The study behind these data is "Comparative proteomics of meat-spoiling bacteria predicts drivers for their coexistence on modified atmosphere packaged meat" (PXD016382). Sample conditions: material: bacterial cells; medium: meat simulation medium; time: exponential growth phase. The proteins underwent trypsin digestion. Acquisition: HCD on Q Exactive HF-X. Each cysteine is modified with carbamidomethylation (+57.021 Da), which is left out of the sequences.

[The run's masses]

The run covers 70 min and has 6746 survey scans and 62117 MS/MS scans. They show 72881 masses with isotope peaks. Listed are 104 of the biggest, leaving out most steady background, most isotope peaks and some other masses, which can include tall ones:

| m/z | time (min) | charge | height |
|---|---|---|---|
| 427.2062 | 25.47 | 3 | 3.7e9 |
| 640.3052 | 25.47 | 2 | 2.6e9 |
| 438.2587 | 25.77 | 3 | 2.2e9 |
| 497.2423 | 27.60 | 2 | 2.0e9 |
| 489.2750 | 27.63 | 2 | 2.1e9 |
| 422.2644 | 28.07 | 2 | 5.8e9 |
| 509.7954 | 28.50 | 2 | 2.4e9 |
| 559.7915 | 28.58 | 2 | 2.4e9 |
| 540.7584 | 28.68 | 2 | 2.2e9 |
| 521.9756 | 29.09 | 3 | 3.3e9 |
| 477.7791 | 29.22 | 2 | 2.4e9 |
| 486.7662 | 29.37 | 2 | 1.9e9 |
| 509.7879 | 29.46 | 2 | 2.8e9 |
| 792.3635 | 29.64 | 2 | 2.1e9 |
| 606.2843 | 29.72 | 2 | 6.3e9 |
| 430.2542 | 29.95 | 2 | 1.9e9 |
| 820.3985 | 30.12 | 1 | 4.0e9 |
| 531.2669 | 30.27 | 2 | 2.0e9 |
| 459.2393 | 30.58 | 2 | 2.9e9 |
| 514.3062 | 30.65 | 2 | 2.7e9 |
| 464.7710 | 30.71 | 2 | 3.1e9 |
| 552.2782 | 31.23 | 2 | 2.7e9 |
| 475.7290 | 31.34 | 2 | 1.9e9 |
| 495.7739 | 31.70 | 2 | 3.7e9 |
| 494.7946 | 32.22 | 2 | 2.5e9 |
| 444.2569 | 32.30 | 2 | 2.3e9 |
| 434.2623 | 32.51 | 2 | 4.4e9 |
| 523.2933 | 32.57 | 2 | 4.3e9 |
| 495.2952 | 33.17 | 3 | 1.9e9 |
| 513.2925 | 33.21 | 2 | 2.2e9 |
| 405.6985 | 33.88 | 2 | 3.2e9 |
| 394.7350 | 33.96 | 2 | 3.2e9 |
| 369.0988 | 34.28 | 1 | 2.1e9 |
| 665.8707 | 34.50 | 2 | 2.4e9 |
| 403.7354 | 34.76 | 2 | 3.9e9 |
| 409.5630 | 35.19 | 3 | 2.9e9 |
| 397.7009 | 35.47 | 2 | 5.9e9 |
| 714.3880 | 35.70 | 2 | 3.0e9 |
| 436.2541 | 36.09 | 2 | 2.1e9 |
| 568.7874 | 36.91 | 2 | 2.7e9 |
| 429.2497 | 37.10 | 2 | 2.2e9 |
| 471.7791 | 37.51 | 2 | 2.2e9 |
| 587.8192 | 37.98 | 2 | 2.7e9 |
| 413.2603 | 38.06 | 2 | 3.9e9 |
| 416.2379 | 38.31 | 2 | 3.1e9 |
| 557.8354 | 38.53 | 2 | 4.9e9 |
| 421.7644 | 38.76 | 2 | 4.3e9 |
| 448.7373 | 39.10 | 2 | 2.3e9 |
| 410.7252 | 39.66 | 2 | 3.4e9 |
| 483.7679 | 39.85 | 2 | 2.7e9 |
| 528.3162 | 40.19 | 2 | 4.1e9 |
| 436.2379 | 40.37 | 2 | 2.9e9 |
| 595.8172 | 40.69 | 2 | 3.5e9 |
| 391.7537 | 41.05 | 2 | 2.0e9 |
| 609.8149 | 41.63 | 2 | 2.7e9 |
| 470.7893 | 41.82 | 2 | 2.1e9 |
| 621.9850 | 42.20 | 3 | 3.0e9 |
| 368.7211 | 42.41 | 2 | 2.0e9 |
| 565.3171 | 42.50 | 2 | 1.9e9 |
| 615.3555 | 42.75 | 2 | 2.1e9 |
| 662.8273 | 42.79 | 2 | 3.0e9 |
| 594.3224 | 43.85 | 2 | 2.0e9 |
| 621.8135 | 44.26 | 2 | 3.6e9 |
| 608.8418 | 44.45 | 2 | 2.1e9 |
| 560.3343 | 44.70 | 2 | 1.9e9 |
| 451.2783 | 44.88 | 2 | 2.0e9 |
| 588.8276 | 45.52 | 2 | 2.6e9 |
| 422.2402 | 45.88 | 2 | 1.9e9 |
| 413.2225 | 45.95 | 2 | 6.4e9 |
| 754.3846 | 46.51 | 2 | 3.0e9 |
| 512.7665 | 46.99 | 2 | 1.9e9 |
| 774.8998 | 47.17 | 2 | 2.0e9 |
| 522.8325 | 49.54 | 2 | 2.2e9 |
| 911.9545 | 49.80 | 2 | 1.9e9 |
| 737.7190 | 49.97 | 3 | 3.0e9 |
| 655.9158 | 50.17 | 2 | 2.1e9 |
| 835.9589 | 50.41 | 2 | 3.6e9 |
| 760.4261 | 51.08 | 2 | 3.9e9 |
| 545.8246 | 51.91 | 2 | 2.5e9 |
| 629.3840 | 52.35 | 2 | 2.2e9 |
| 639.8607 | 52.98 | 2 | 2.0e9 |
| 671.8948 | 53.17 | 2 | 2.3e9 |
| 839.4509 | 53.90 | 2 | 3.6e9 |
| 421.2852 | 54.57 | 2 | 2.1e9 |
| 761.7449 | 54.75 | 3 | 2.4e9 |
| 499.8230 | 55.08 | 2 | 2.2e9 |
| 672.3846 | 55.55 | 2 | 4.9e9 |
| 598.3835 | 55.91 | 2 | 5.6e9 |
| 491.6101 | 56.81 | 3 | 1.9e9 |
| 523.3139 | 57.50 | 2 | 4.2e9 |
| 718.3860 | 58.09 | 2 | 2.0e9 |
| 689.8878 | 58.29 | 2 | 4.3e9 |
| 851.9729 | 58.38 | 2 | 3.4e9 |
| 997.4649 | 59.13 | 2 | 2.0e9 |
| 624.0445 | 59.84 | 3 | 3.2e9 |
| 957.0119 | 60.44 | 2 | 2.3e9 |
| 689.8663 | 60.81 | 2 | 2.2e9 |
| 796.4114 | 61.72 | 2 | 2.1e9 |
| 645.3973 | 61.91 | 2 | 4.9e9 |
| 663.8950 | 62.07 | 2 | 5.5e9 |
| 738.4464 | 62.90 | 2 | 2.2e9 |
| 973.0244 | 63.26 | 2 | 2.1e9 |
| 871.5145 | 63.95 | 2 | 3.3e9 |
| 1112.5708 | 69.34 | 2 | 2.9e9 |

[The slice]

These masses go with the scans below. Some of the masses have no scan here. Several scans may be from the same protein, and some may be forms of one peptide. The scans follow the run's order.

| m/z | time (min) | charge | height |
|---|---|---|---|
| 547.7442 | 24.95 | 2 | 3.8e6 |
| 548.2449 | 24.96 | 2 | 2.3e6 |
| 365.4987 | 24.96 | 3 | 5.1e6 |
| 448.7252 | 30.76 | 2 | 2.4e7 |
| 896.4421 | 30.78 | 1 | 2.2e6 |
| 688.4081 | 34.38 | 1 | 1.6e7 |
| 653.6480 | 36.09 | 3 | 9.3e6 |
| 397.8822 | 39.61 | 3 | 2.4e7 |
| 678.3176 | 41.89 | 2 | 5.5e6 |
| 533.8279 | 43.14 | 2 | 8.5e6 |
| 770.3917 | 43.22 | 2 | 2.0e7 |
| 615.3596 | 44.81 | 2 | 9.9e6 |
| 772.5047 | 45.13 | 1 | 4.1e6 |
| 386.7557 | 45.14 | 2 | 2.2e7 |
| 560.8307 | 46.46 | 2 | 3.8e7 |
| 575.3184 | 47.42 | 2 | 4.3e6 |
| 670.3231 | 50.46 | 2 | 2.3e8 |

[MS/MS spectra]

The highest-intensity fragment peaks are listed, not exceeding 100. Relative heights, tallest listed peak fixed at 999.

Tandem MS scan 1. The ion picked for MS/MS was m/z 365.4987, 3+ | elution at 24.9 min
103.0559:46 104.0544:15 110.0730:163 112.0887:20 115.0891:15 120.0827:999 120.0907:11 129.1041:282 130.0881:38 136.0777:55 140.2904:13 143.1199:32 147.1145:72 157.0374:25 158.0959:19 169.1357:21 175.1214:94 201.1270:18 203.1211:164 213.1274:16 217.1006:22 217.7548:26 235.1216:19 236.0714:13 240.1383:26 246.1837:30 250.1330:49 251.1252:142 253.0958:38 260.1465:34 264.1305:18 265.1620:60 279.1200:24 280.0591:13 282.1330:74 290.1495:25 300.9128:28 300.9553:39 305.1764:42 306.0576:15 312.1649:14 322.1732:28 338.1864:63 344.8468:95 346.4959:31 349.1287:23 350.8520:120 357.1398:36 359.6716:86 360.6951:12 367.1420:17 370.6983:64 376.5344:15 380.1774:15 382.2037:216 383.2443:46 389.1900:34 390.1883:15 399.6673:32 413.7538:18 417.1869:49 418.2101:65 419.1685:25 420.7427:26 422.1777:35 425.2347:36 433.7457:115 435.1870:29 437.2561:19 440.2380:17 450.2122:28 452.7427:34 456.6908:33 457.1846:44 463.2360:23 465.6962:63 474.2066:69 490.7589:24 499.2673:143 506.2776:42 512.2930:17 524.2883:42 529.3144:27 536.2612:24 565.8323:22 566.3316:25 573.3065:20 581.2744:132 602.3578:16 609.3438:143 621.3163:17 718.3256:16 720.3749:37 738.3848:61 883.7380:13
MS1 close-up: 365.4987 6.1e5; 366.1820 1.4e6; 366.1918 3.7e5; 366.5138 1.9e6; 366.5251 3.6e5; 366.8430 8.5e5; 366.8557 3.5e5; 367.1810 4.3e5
Candidate peptides:
* FNDHYQDR (99%)
Source protein: DNA-directed RNA polymerase beta subunit (MX635_04805, A0AAW8R7G1)
Assignments: [(110.0730, "H immonium"), (112.0887, "R-NH3 immonium"), (120.0827, "F immonium"), (136.0777, "Y immonium"), (158.0959, "y1-NH3"), (175.1214, "y1"), (282.1330, "y4-H2O^2"), (290.1495, "y2"), (359.6716, "y5^2"), (367.1420, "int. NDH"), (417.1869, "y6^2"), (418.2101, "y3"), (465.6962, "y7-NH3^2"), (474.2066, "y7^2"), (581.2744, "y4")]

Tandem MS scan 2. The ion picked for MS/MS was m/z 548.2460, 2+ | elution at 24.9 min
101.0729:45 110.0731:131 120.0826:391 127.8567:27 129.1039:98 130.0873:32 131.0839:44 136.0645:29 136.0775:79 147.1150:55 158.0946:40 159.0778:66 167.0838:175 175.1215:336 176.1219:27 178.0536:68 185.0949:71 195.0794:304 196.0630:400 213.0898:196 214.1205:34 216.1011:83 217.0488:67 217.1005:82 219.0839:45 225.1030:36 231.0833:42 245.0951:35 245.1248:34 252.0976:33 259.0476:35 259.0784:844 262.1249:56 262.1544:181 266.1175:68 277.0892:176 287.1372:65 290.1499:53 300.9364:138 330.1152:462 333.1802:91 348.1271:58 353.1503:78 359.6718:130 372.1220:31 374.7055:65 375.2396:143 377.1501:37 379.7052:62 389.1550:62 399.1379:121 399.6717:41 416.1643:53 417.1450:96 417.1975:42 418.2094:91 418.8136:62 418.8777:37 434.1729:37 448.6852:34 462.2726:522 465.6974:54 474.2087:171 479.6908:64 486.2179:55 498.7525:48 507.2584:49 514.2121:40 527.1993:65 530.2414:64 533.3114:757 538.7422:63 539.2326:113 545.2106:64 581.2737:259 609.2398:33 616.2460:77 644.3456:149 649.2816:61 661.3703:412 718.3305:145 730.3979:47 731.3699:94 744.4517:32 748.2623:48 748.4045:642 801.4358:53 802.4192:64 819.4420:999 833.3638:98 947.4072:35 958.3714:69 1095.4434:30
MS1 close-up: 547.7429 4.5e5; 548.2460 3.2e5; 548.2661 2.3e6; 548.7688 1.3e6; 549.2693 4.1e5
Candidate peptides:
* FNDHYQDR with an M+1 precursor (99%)
Source protein: DNA-directed RNA polymerase beta subunit (MX635_04805, A0AAW8R7G1)
Assignments: [(101.0729, "Q immonium"), (110.0731, "H immonium"), (120.0826, "F immonium"), (136.0775, "Y immonium"), (158.0946, "y1-NH3"), (175.1215, "y1"), (245.0951, "b2-NH3"), (262.1249, "b2"), (290.1499, "y2"), (359.6718, "y5^2"), (377.1501, "b3"), (418.2094, "y3"), (465.6974, "y7-NH3^2"), (474.2087, "y7^2"), (486.2179, "a4"), (514.2121, "b4"), (538.7422, "precursor-H2O^2"), (539.2326, "precursor-NH3^2"), (581.2737, "y4"), (718.3305, "y5"), (833.3638, "y6"), (947.4072, "y7")]

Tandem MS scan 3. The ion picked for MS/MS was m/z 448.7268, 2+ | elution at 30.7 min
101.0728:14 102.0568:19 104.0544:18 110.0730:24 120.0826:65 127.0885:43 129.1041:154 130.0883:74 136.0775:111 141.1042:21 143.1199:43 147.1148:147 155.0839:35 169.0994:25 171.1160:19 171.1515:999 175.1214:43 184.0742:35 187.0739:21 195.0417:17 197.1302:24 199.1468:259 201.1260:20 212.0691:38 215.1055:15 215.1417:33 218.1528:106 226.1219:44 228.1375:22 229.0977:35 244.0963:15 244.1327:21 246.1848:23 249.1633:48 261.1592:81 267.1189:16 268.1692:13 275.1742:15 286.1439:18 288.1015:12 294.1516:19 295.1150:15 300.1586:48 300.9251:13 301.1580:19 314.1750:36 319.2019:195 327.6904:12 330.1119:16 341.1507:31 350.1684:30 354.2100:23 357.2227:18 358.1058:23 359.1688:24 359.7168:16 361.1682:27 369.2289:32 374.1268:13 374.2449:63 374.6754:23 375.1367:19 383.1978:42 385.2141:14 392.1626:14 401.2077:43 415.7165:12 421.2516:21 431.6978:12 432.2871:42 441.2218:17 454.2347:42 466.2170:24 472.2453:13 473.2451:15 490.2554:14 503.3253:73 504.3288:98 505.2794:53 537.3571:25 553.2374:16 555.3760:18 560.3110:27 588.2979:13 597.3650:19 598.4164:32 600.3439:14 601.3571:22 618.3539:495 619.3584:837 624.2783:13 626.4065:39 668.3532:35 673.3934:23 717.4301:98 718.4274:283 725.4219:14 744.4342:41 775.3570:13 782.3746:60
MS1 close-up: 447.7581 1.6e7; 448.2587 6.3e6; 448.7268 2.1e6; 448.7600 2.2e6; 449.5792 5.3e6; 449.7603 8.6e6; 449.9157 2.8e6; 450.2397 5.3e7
Candidate peptides:
* NNYMINK (90%)
Source protein: UDP-N-acetylglucosamine 4-epimerase (CKN69_01945, A0A2R7ZYY4)
Assignments: [(104.0544, "M immonium"), (129.1041, "y1-H2O"), (130.0883, "y1-NH3"), (136.0775, "Y immonium"), (147.1148, "y1"), (212.0691, "b2-NH3"), (229.0977, "b2"), (244.1327, "y2-NH3"), (261.1592, "y2"), (374.2449, "y3"), (375.1367, "b3-NH3"), (392.1626, "b3"), (668.3532, "y5")]

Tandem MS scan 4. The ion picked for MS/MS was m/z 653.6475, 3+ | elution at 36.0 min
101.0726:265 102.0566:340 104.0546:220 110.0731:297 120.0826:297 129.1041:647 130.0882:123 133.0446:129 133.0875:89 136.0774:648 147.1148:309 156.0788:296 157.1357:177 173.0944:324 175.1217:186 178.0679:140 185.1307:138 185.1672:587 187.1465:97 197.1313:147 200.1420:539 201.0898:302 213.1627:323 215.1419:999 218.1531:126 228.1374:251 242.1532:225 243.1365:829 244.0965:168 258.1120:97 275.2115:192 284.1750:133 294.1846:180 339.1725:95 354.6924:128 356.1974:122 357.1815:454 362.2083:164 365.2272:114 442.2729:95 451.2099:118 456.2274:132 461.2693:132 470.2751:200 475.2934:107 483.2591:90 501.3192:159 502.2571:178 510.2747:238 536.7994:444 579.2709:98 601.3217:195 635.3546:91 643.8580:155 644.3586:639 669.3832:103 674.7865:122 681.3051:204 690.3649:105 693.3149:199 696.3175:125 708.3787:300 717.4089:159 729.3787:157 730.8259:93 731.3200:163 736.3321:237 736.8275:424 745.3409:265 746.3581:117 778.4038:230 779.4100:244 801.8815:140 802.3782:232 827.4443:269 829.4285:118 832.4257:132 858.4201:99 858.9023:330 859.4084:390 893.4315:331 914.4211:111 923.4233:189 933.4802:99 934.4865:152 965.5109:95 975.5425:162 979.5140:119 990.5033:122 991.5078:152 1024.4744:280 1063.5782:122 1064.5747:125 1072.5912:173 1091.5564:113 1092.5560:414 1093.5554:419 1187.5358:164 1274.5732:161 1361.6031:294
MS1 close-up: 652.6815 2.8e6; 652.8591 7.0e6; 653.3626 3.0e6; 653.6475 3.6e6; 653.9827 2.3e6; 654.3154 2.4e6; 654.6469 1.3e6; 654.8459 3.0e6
Candidate peptides:
* IENIQSSYMDSSEAEKK (99%)
Source protein: UDP-N-acetylglucosamine 4-epimerase (CKN69_01945, A0A2R7ZYY4)
Assignments: [(101.0726, "Q immonium"), (102.0566, "E immonium"), (104.0546, "M immonium"), (129.1041, "y1-H2O"), (130.0882, "y1-NH3"), (136.0774, "Y immonium"), (147.1148, "y1"), (215.1419, "a2"), (243.1365, "b2"), (275.2115, "y2"), (339.1725, "b3-H2O"), (356.1974, "int. NIQ"), (357.1815, "b3"), (475.2934, "y4"), (681.3051, "y12^2"), (736.3321, "y13-H2O^2"), (736.8275, "y13-NH3^2"), (745.3409, "y13^2"), (778.4038, "y7"), (801.8815, "y14^2"), (802.3782, "y14^2 iso1"), (858.9023, "y15^2"), (859.4084, "y15^2 iso1"), (893.4315, "y8"), (914.4211, "y16-H2O^2"), (923.4233, "y16^2"), (1024.4744, "y9"), (1187.5358, "y10"), (1274.5732, "y11"), (1361.6031, "y12")]

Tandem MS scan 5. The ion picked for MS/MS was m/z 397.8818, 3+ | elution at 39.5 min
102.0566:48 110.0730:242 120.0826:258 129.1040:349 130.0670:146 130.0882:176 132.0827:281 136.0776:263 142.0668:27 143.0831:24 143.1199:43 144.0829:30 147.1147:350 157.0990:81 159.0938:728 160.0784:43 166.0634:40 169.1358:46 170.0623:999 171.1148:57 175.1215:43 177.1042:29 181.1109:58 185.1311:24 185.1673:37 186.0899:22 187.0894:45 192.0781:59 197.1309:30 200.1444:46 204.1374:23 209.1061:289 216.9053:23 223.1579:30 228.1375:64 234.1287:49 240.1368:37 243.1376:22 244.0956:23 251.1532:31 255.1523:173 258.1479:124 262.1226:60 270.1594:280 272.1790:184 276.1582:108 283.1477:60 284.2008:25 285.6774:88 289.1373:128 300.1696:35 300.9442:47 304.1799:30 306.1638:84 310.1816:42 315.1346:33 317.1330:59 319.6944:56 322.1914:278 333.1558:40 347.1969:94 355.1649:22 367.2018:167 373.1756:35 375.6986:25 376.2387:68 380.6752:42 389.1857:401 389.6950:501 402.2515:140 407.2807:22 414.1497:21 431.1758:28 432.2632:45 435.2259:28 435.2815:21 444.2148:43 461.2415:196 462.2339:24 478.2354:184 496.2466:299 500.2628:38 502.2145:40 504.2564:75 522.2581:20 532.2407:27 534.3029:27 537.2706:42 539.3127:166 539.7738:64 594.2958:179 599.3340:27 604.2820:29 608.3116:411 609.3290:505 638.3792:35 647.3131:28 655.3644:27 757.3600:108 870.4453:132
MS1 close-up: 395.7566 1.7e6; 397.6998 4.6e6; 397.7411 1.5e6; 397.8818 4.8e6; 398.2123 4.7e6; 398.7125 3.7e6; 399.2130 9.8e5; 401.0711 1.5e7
Candidate peptides:
* LAHLYGFNEK (99%)
Source protein: UDP-N-acetylglucosamine 4-epimerase (CKN69_01945, A0A2R7ZYY4)
Assignments: [(102.0566, "E immonium"), (110.0730, "H immonium"), (120.0826, "F immonium"), (129.1040, "y1-H2O"), (130.0670, "y2-NH3^2"), (130.0882, "y1-NH3"), (136.0776, "Y immonium"), (147.1147, "y1"), (185.1311, "b2"), (187.0894, "y3-NH3^2"), (258.1479, "y2-H2O"), (276.1582, "y2"), (289.1373, "y5-NH3^2"), (304.1799, "b3-H2O"), (322.1914, "b3"), (373.1756, "y3-NH3"), (407.2807, "a4"), (435.2815, "b4"), (504.2564, "y8^2"), (537.2706, "y4"), (539.7738, "y9^2"), (594.2958, "y5"), (655.3644, "b6"), (757.3600, "y6"), (870.4453, "y7")]

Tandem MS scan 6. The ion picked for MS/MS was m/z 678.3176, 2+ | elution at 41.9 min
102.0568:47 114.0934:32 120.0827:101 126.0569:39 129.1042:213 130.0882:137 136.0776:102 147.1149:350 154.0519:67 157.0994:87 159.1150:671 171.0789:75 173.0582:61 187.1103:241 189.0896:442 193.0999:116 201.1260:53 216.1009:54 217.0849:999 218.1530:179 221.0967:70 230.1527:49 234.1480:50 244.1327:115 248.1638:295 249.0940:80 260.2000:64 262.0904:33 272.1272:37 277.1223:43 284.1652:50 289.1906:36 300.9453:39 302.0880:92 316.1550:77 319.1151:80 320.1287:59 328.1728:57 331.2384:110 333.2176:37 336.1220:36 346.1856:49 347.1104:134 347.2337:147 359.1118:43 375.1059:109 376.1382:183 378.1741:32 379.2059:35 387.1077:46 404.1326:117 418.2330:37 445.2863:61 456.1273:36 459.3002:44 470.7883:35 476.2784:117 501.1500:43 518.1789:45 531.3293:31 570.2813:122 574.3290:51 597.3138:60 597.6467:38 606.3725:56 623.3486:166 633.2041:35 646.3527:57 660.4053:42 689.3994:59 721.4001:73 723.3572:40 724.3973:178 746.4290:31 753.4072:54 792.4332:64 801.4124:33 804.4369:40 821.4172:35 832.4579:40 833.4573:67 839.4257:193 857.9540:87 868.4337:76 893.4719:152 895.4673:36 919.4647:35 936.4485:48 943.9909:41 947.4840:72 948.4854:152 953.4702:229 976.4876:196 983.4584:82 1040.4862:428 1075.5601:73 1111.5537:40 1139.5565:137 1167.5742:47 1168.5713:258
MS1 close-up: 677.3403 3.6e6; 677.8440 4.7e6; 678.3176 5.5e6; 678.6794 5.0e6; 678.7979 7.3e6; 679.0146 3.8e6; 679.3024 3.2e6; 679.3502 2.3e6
Candidate peptides:
* SEVGDDM(ox)FQLAK (99%)
Source protein: Asparagine--tRNA ligase (asnS, A0AAW8RH71)
Assignments: [(102.0568, "E immonium"), (120.0827, "F immonium"), (129.1042, "y1-H2O"), (130.0882, "y1-NH3"), (147.1149, "y1"), (189.0896, "a2"), (201.1260, "y2-NH3"), (217.0849, "b2"), (218.1530, "y2"), (272.1272, "int. VGD"), (316.1550, "b3"), (331.2384, "y3"), (459.3002, "y4"), (570.2813, "y10^2"), (606.3725, "y5"), (753.4072, "y6"), (804.4369, "y7-CH4SO"), (868.4337, "y7"), (919.4647, "y8-CH4SO"), (976.4876, "y9-CH4SO"), (983.4584, "y8"), (1040.4862, "y9"), (1075.5601, "y10-CH4SO"), (1139.5565, "y10")]
Another precursor seems to contribute: SVGYDSVDIEAAK [z=2] - b2 187.1103, b3 244.1327, y3 289.1906, y4 418.2330, y6 646.3527, y8 832.4579, b9 936.4485, y9 947.4840, y11 1167.5742

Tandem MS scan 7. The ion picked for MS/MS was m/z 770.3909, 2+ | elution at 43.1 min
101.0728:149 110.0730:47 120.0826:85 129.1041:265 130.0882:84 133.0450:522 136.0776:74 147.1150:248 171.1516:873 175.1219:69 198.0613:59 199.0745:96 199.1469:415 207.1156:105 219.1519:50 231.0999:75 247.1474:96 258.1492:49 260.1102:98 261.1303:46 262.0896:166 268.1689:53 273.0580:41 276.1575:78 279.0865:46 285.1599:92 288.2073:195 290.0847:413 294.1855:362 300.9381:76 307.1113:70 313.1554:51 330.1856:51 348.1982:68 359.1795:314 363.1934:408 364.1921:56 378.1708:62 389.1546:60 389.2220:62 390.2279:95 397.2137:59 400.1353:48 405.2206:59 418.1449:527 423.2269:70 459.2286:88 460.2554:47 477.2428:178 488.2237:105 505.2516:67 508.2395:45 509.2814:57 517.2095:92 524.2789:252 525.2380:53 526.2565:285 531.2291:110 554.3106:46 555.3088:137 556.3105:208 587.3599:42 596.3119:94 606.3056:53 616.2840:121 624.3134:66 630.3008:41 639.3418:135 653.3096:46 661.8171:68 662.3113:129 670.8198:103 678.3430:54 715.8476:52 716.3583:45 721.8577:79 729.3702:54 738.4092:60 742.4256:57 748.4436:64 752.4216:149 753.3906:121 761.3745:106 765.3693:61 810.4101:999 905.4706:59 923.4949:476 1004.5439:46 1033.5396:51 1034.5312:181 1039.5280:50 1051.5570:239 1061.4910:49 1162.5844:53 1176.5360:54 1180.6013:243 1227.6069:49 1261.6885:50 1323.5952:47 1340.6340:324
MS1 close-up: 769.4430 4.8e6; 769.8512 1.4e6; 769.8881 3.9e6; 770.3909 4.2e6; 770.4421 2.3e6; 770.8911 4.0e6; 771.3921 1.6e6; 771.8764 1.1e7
Candidate peptides:
* VVCEQIGNLYSEK with an M+1 precursor (99%)
Source protein: UDP-N-acetylglucosamine 4-epimerase (CKN69_01945, A0A2R7ZYY4)
Assignments: [(101.0728, "Q immonium"), (129.1041, "y1-H2O"), (130.0882, "y1-NH3"), (133.0450, "C(cam) immonium"), (136.0776, "Y immonium"), (147.1150, "y1"), (171.1516, "a2"), (199.1469, "b2"), (258.1492, "y2-H2O"), (260.1102, "int. VC"), (262.0896, "int. CE-CO"), (276.1575, "y2"), (285.1599, "int. IGN"), (290.0847, "int. CE"), (359.1795, "b3"), (363.1934, "y3"), (364.1921, "int. LYS"), (389.1546, "int. VCE"), (400.1353, "int. CEQ-H2O"), (418.1449, "int. CEQ"), (488.2237, "b4"), (526.2565, "y4"), (531.2291, "int. CEQI"), (616.2840, "b5"), (639.3418, "y5"), (661.8171, "y11-H2O^2"), (662.3113, "y11-NH3^2"), (670.8198, "y11^2"), (729.3702, "b6"), (753.3906, "y6"), (761.3745, "precursor-NH3^2"), (810.4101, "y7"), (923.4949, "y8"), (1033.5396, "y9-H2O"), (1034.5312, "y9-NH3"), (1051.5570, "y9"), (1162.5844, "y10-H2O"), (1180.6013, "y10"), (1323.5952, "y11-NH3"), (1340.6340, "y11")]

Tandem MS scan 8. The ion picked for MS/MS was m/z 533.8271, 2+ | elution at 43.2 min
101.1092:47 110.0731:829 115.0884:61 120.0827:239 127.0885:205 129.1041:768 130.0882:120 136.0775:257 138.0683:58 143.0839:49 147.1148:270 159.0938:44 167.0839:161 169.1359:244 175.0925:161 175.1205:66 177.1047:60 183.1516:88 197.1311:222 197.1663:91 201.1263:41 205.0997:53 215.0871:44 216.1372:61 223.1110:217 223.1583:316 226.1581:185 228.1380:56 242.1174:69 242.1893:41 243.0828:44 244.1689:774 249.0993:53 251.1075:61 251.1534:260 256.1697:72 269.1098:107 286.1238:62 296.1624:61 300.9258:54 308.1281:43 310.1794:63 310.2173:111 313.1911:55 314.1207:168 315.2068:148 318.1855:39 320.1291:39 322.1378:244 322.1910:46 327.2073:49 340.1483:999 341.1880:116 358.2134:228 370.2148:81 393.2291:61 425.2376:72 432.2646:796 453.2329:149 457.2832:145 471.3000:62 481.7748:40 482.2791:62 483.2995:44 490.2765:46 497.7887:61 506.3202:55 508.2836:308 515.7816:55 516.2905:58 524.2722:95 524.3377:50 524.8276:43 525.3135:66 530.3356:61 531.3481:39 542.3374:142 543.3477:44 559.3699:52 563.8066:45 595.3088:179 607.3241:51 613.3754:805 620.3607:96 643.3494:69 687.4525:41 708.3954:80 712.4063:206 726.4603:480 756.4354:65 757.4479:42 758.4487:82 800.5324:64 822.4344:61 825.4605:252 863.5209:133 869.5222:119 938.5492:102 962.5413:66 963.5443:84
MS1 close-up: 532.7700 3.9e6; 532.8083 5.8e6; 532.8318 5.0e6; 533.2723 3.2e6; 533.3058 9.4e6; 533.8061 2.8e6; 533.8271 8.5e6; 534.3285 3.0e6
Candidate peptides:
* KIGFIPTYK (90%)
Source protein: UDP-N-acetylglucosamine 4-epimerase (CKN69_01945, A0A2R7ZYY4)
Assignments: [(101.1092, "a1"), (120.0827, "F immonium"), (129.1041, "y1-H2O"), (130.0882, "y1-NH3"), (136.0775, "Y immonium"), (147.1148, "y1"), (242.1893, "b2"), (310.1794, "y2"), (490.2765, "y4-H2O"), (508.2836, "y4"), (525.3135, "precursor-NH3^2"), (542.3374, "b5-NH3"), (559.3699, "b5"), (825.4605, "y7"), (938.5492, "y8")]

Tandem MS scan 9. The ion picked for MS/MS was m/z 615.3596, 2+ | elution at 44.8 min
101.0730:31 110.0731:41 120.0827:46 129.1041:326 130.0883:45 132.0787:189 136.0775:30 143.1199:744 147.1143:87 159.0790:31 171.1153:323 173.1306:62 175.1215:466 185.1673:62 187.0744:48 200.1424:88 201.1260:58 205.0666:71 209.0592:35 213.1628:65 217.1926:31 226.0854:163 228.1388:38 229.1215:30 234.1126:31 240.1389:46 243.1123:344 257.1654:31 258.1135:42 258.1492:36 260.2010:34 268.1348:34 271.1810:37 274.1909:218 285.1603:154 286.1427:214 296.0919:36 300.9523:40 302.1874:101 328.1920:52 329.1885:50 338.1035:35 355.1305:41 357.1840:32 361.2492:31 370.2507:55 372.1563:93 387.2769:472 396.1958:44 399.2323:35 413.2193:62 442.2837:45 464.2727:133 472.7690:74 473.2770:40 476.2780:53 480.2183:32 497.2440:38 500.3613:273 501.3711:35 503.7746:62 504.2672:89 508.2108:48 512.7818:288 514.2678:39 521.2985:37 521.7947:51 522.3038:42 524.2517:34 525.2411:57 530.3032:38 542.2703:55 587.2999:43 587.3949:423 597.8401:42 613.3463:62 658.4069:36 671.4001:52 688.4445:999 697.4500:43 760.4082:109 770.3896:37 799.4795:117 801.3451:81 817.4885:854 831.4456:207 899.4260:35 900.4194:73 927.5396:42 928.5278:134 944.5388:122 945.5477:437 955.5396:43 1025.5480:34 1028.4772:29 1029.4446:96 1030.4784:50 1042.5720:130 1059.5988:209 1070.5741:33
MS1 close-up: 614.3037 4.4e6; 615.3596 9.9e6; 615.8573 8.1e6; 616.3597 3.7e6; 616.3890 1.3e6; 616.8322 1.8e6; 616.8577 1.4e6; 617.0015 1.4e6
Candidate peptides:
* GLNQETSILVR (90%)
Source protein: Asparagine--tRNA ligase (asnS, A0AAW8RH71)
Assignments: [(101.0730, "Q immonium"), (143.1199, "a2"), (171.1153, "b2"), (173.1306, "int. SI-CO"), (175.1215, "y1"), (185.1673, "int. LV-CO"), (200.1424, "int. LN-CO"), (201.1260, "int. SI"), (213.1628, "int. LV"), (228.1388, "int. LN"), (243.1123, "int. NQ"), (257.1654, "a3"), (258.1135, "int. QE"), (268.1348, "b3-NH3"), (274.1909, "y2"), (285.1603, "b3"), (370.2507, "y3-NH3"), (372.1563, "int. NQE"), (387.2769, "y3"), (396.1958, "b4-NH3"), (413.2193, "b4"), (464.2727, "y8-H2O^2"), (473.2770, "y8^2"), (500.3613, "y4"), (521.2985, "y9-H2O^2"), (524.2517, "b5-H2O"), (525.2411, "b5-NH3"), (530.3032, "y9^2"), (587.3949, "y5"), (688.4445, "y6"), (799.4795, "y7-H2O"), (817.4885, "y7"), (927.5396, "y8-H2O"), (928.5278, "y8-NH3"), (945.5477, "y8"), (1042.5720, "y9-NH3"), (1059.5988, "y9")]
Another precursor seems to contribute: ADVLAFHDTLK [z=2] - y1 147.1143, b2 187.0744, y2 260.2010, b3 286.1427, y3 361.2492, b4 399.2323, y4 476.2780, y6 760.4082, y7 831.4456, y8 944.5388

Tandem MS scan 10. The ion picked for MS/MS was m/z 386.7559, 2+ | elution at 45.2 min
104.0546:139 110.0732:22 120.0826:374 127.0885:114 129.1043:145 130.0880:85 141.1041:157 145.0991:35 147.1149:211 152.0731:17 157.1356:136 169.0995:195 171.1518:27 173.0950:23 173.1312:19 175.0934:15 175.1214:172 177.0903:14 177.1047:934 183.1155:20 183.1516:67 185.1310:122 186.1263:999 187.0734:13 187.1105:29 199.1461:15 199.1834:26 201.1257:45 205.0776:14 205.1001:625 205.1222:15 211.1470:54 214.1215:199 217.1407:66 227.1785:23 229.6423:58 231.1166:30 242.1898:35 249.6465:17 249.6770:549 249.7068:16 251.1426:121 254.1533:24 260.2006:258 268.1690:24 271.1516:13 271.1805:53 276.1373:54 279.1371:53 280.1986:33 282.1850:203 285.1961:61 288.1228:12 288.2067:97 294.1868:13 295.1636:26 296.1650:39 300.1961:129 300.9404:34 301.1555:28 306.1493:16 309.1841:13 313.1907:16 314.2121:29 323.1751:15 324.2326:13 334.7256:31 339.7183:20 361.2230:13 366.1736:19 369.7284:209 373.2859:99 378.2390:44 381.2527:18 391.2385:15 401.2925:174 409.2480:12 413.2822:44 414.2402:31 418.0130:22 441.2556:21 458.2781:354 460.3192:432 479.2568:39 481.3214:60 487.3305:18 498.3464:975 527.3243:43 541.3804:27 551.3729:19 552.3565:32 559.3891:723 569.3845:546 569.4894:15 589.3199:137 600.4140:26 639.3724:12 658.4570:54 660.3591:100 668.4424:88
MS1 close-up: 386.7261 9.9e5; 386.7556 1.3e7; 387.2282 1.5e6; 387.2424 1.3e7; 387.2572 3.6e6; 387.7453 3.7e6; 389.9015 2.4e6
Candidate peptides:
* NVVSLLK (99%)
Source protein: UDP-N-acetylglucosamine 4-epimerase (CKN69_01945, A0A2R7ZYY4)
Assignments: [(129.1043, "y1-H2O"), (130.0880, "y1-NH3"), (147.1149, "y1"), (186.1263, "a2"), (214.1215, "b2"), (242.1898, "y2-H2O"), (260.2006, "y2"), (280.1986, "y5^2"), (282.1850, "int. VSL-H2O"), (285.1961, "a3"), (296.1650, "b3-NH3"), (300.1961, "int. VSL"), (313.1907, "b3"), (314.2121, "int. SLL"), (373.2859, "y3"), (378.2390, "precursor-NH3^2"), (413.2822, "int. VSLL"), (460.3192, "y4"), (541.3804, "y5-H2O"), (559.3891, "y5"), (658.4570, "y6")]
Another precursor seems to contribute: GFAPIIR [z=2] - y1 175.1214, b2 205.1001, b3 276.1373, y2 288.2067, y3 401.2925, y4 498.3464, y5 569.3845

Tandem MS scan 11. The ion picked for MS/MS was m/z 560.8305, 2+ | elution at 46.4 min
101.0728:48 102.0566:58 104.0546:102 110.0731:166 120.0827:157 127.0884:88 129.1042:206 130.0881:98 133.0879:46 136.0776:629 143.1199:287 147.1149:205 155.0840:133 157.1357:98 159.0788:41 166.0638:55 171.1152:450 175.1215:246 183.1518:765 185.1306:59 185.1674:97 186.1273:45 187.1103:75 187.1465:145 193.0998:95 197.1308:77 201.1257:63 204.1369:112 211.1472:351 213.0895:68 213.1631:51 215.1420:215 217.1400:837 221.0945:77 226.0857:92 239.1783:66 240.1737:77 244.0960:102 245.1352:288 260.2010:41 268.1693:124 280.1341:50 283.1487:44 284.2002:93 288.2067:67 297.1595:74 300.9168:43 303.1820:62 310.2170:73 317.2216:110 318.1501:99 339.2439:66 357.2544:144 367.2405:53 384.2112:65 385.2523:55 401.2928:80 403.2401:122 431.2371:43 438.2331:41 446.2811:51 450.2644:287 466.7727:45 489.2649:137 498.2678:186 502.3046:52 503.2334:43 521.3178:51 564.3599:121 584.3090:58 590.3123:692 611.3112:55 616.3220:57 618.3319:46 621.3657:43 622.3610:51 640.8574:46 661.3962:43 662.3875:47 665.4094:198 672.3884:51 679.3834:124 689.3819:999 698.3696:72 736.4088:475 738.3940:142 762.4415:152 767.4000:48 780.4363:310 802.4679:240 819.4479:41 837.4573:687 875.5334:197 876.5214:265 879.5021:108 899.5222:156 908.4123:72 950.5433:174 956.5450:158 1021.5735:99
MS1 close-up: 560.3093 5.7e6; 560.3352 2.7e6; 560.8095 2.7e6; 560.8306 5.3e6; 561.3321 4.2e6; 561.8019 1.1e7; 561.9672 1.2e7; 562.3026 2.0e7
Candidate peptides:
* VAITGGTGFLGK (99%)
Source protein: UDP-N-acetylglucosamine 4-epimerase (CKN69_01945, A0A2R7ZYY4)
Assignments: [(120.0827, "F immonium"), (129.1042, "y1-H2O"), (130.0881, "y1-NH3"), (143.1199, "a2"), (147.1149, "y1"), (171.1152, "b2"), (186.1273, "y2-H2O"), (187.1103, "y2-NH3"), (204.1369, "y2"), (284.2002, "b3"), (317.2216, "y3"), (357.2544, "a4"), (367.2405, "b4-H2O"), (385.2523, "b4"), (446.2811, "y4-H2O"), (466.7727, "y10-H2O^2"), (521.3178, "y5"), (622.3610, "y6"), (679.3834, "y7"), (736.4088, "y8"), (819.4479, "y9-H2O"), (837.4573, "y9"), (950.5433, "y10"), (1021.5735, "y11")]
Another precursor seems to contribute: YGPIVTWQR [z=2] - y1 175.1215, b2 221.0945, y2 303.1820, b3 318.1501, b4 431.2371, y3 489.2649, y4 590.3123, y5 689.3819, y6 802.4679, y7 899.5222, y8 956.5450

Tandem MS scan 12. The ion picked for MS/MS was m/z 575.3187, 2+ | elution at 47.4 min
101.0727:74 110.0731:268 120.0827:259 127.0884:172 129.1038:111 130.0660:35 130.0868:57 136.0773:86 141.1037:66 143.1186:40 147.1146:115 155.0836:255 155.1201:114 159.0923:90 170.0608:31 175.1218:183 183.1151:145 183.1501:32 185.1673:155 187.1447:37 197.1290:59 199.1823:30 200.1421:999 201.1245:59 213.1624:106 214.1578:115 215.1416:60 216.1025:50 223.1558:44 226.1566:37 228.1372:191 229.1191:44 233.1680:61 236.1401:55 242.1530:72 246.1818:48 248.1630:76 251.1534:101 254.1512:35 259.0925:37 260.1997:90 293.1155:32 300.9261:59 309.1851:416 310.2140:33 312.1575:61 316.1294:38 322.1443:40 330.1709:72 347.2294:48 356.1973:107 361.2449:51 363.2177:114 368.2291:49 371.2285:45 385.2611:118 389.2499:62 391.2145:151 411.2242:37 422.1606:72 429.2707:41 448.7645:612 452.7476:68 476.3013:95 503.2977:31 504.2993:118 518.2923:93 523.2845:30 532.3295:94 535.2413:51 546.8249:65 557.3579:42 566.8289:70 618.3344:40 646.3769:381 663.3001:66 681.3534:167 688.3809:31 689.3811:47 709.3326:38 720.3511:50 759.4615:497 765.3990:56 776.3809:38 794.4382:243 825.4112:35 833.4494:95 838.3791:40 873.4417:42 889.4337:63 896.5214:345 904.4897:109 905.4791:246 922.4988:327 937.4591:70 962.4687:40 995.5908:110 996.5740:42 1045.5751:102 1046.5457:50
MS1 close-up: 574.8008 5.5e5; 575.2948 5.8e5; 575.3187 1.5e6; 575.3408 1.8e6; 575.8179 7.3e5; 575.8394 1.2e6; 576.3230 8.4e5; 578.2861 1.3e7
Candidate peptides:
* NIQLYEEIK (50%)
* NIQLYEELK (50%)
The sequence fits with Ile and with Leu.
Source protein: DNA-directed RNA polymerase beta subunit (MX635_04805, A0AAW8R7G1)
Assignments for the leading candidate: [(101.0727, "Q immonium"), (129.1038, "y1-H2O"), (130.0868, "y1-NH3"), (136.0773, "Y immonium"), (147.1146, "y1"), (200.1421, "a2"), (228.1372, "b2"), (260.1997, "y2"), (356.1973, "b3"), (422.1606, "int. YEE"), (452.7476, "y7-H2O^2"), (518.2923, "y4"), (681.3534, "y5"), (794.4382, "y6"), (904.4897, "y7-H2O"), (905.4791, "y7-NH3"), (922.4988, "y7")]
Another precursor seems to contribute: GPVHLNFPLR [z=2] - b2 155.0836, y1 175.1218, b3 254.1512, y3 385.2611, b4 391.2145, b5 504.2993, y4 532.3295, y5 646.3769, y6 759.4615, y7 896.5214, y8 995.5908

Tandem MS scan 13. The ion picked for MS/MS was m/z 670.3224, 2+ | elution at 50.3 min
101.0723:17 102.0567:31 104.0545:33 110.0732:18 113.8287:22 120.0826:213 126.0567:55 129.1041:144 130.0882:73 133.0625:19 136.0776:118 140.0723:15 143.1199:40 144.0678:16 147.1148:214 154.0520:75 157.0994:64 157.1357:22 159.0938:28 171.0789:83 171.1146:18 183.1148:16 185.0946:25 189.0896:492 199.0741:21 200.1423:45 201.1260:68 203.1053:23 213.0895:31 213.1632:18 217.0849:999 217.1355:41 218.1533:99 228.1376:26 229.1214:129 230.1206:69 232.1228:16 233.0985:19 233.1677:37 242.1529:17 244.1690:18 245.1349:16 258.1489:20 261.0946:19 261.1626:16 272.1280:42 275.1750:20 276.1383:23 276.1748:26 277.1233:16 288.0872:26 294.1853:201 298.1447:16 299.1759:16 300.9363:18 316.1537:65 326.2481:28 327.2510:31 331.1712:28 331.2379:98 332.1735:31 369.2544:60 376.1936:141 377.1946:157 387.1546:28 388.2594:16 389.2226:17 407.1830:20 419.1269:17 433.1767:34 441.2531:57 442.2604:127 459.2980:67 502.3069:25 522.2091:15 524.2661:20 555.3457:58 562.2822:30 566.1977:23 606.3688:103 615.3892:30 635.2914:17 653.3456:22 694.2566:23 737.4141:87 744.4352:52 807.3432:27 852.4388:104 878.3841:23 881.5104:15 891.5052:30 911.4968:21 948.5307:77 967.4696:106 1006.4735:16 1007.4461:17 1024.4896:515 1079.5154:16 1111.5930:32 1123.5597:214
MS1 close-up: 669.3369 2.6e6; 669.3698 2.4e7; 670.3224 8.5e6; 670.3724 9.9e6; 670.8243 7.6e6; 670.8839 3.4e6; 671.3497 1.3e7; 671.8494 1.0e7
Against scan 6, this peptide measures about 15.99 Da lighter. Recurring here: that scan's b2, b3, y1, y2, y3, y4 and y5. Shifted by that mass: that scan's y6 to 737.4141, y7 to 852.4388, y8 to 967.4696, y9 to 1024.4896, y10 to 1123.5597.
Candidate peptides:
* SEVGDDMFQLAK (99%)
Source protein: Asparagine--tRNA ligase (asnS, A0AAW8RH71)
Assignments: [(101.0723, "Q immonium"), (102.0567, "E immonium"), (104.0545, "M immonium"), (120.0826, "F immonium"), (129.1041, "y1-H2O"), (130.0882, "y1-NH3"), (147.1148, "y1"), (157.0994, "int. VG"), (189.0896, "a2"), (199.0741, "b2-H2O"), (200.1423, "y2-H2O"), (201.1260, "y2-NH3"), (217.0849, "b2"), (218.1533, "y2"), (229.1214, "int. EV"), (242.1529, "int. QL"), (272.1280, "int. VGD"), (276.1383, "int. FQ"), (288.0872, "int. GDD"), (298.1447, "b3-H2O"), (316.1537, "b3"), (331.2379, "y3"), (387.1546, "int. VGDD"), (389.2226, "int. FQL"), (407.1830, "int. MFQ"), (419.1269, "int. GDDM"), (459.2980, "y4"), (522.2091, "int. DMFQ"), (562.2822, "y10^2"), (606.3688, "y5"), (737.4141, "y6"), (852.4388, "y7"), (967.4696, "y8"), (1006.4735, "y9-H2O"), (1024.4896, "y9"), (1123.5597, "y10")]

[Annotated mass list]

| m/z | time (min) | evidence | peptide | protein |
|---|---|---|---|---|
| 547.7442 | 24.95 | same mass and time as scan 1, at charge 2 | FNDHYQDR | DNA-directed RNA polymerase beta subunit (A0AAW8R7G1) |
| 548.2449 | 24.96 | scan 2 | FNDHYQDR with an M+1 precursor | DNA-directed RNA polymerase beta subunit (A0AAW8R7G1) |
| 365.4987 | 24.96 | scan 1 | FNDHYQDR | DNA-directed RNA polymerase beta subunit (A0AAW8R7G1) |
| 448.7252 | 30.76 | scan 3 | NNYMINK | UDP-N-acetylglucosamine 4-epimerase (A0A2R7ZYY4) |
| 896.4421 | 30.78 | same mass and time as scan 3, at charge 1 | NNYMINK | UDP-N-acetylglucosamine 4-epimerase (A0A2R7ZYY4) |
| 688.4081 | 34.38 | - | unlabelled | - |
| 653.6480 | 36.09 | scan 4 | IENIQSSYMDSSEAEKK | UDP-N-acetylglucosamine 4-epimerase (A0A2R7ZYY4) |
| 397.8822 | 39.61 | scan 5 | LAHLYGFNEK | UDP-N-acetylglucosamine 4-epimerase (A0A2R7ZYY4) |
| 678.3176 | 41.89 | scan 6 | SEVGDDM(ox)FQLAK | asnS |
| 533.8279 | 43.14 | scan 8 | KIGFIPTYK | UDP-N-acetylglucosamine 4-epimerase (A0A2R7ZYY4) |
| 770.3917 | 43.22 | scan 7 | VVCEQIGNLYSEK with an M+1 precursor | UDP-N-acetylglucosamine 4-epimerase (A0A2R7ZYY4) |
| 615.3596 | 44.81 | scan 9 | GLNQETSILVR | asnS |
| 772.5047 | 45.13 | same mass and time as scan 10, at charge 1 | NVVSLLK | UDP-N-acetylglucosamine 4-epimerase (A0A2R7ZYY4) |
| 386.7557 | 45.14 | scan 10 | NVVSLLK | UDP-N-acetylglucosamine 4-epimerase (A0A2R7ZYY4) |
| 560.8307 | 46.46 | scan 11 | VAITGGTGFLGK | UDP-N-acetylglucosamine 4-epimerase (A0A2R7ZYY4) |
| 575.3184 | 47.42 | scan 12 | NIQLYEEIK (I or L uncertain) | DNA-directed RNA polymerase beta subunit (A0AAW8R7G1) |
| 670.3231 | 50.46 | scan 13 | SEVGDDMFQLAK | asnS |

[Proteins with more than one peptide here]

- Scans 1, 2 and 12: 2 peptides of DNA-directed RNA polymerase beta subunit (MX635_04805, A0AAW8R7G1). These scans cover residues 5-12 and 108-116 of its 122 residues.
- Scans 3, 4, 5, 7, 8, 10 and 11: 7 peptides of UDP-N-acetylglucosamine 4-epimerase (CKN69_01945, A0A2R7ZYY4). These scans cover residues 3-21, 132-144, 154-170 and 251-275 of its 297 residues.
- Scans 6, 9 and 13: 2 peptides of Asparagine--tRNA ligase (asnS, A0AAW8RH71). These scans cover residues 51-73 of its 432 residues.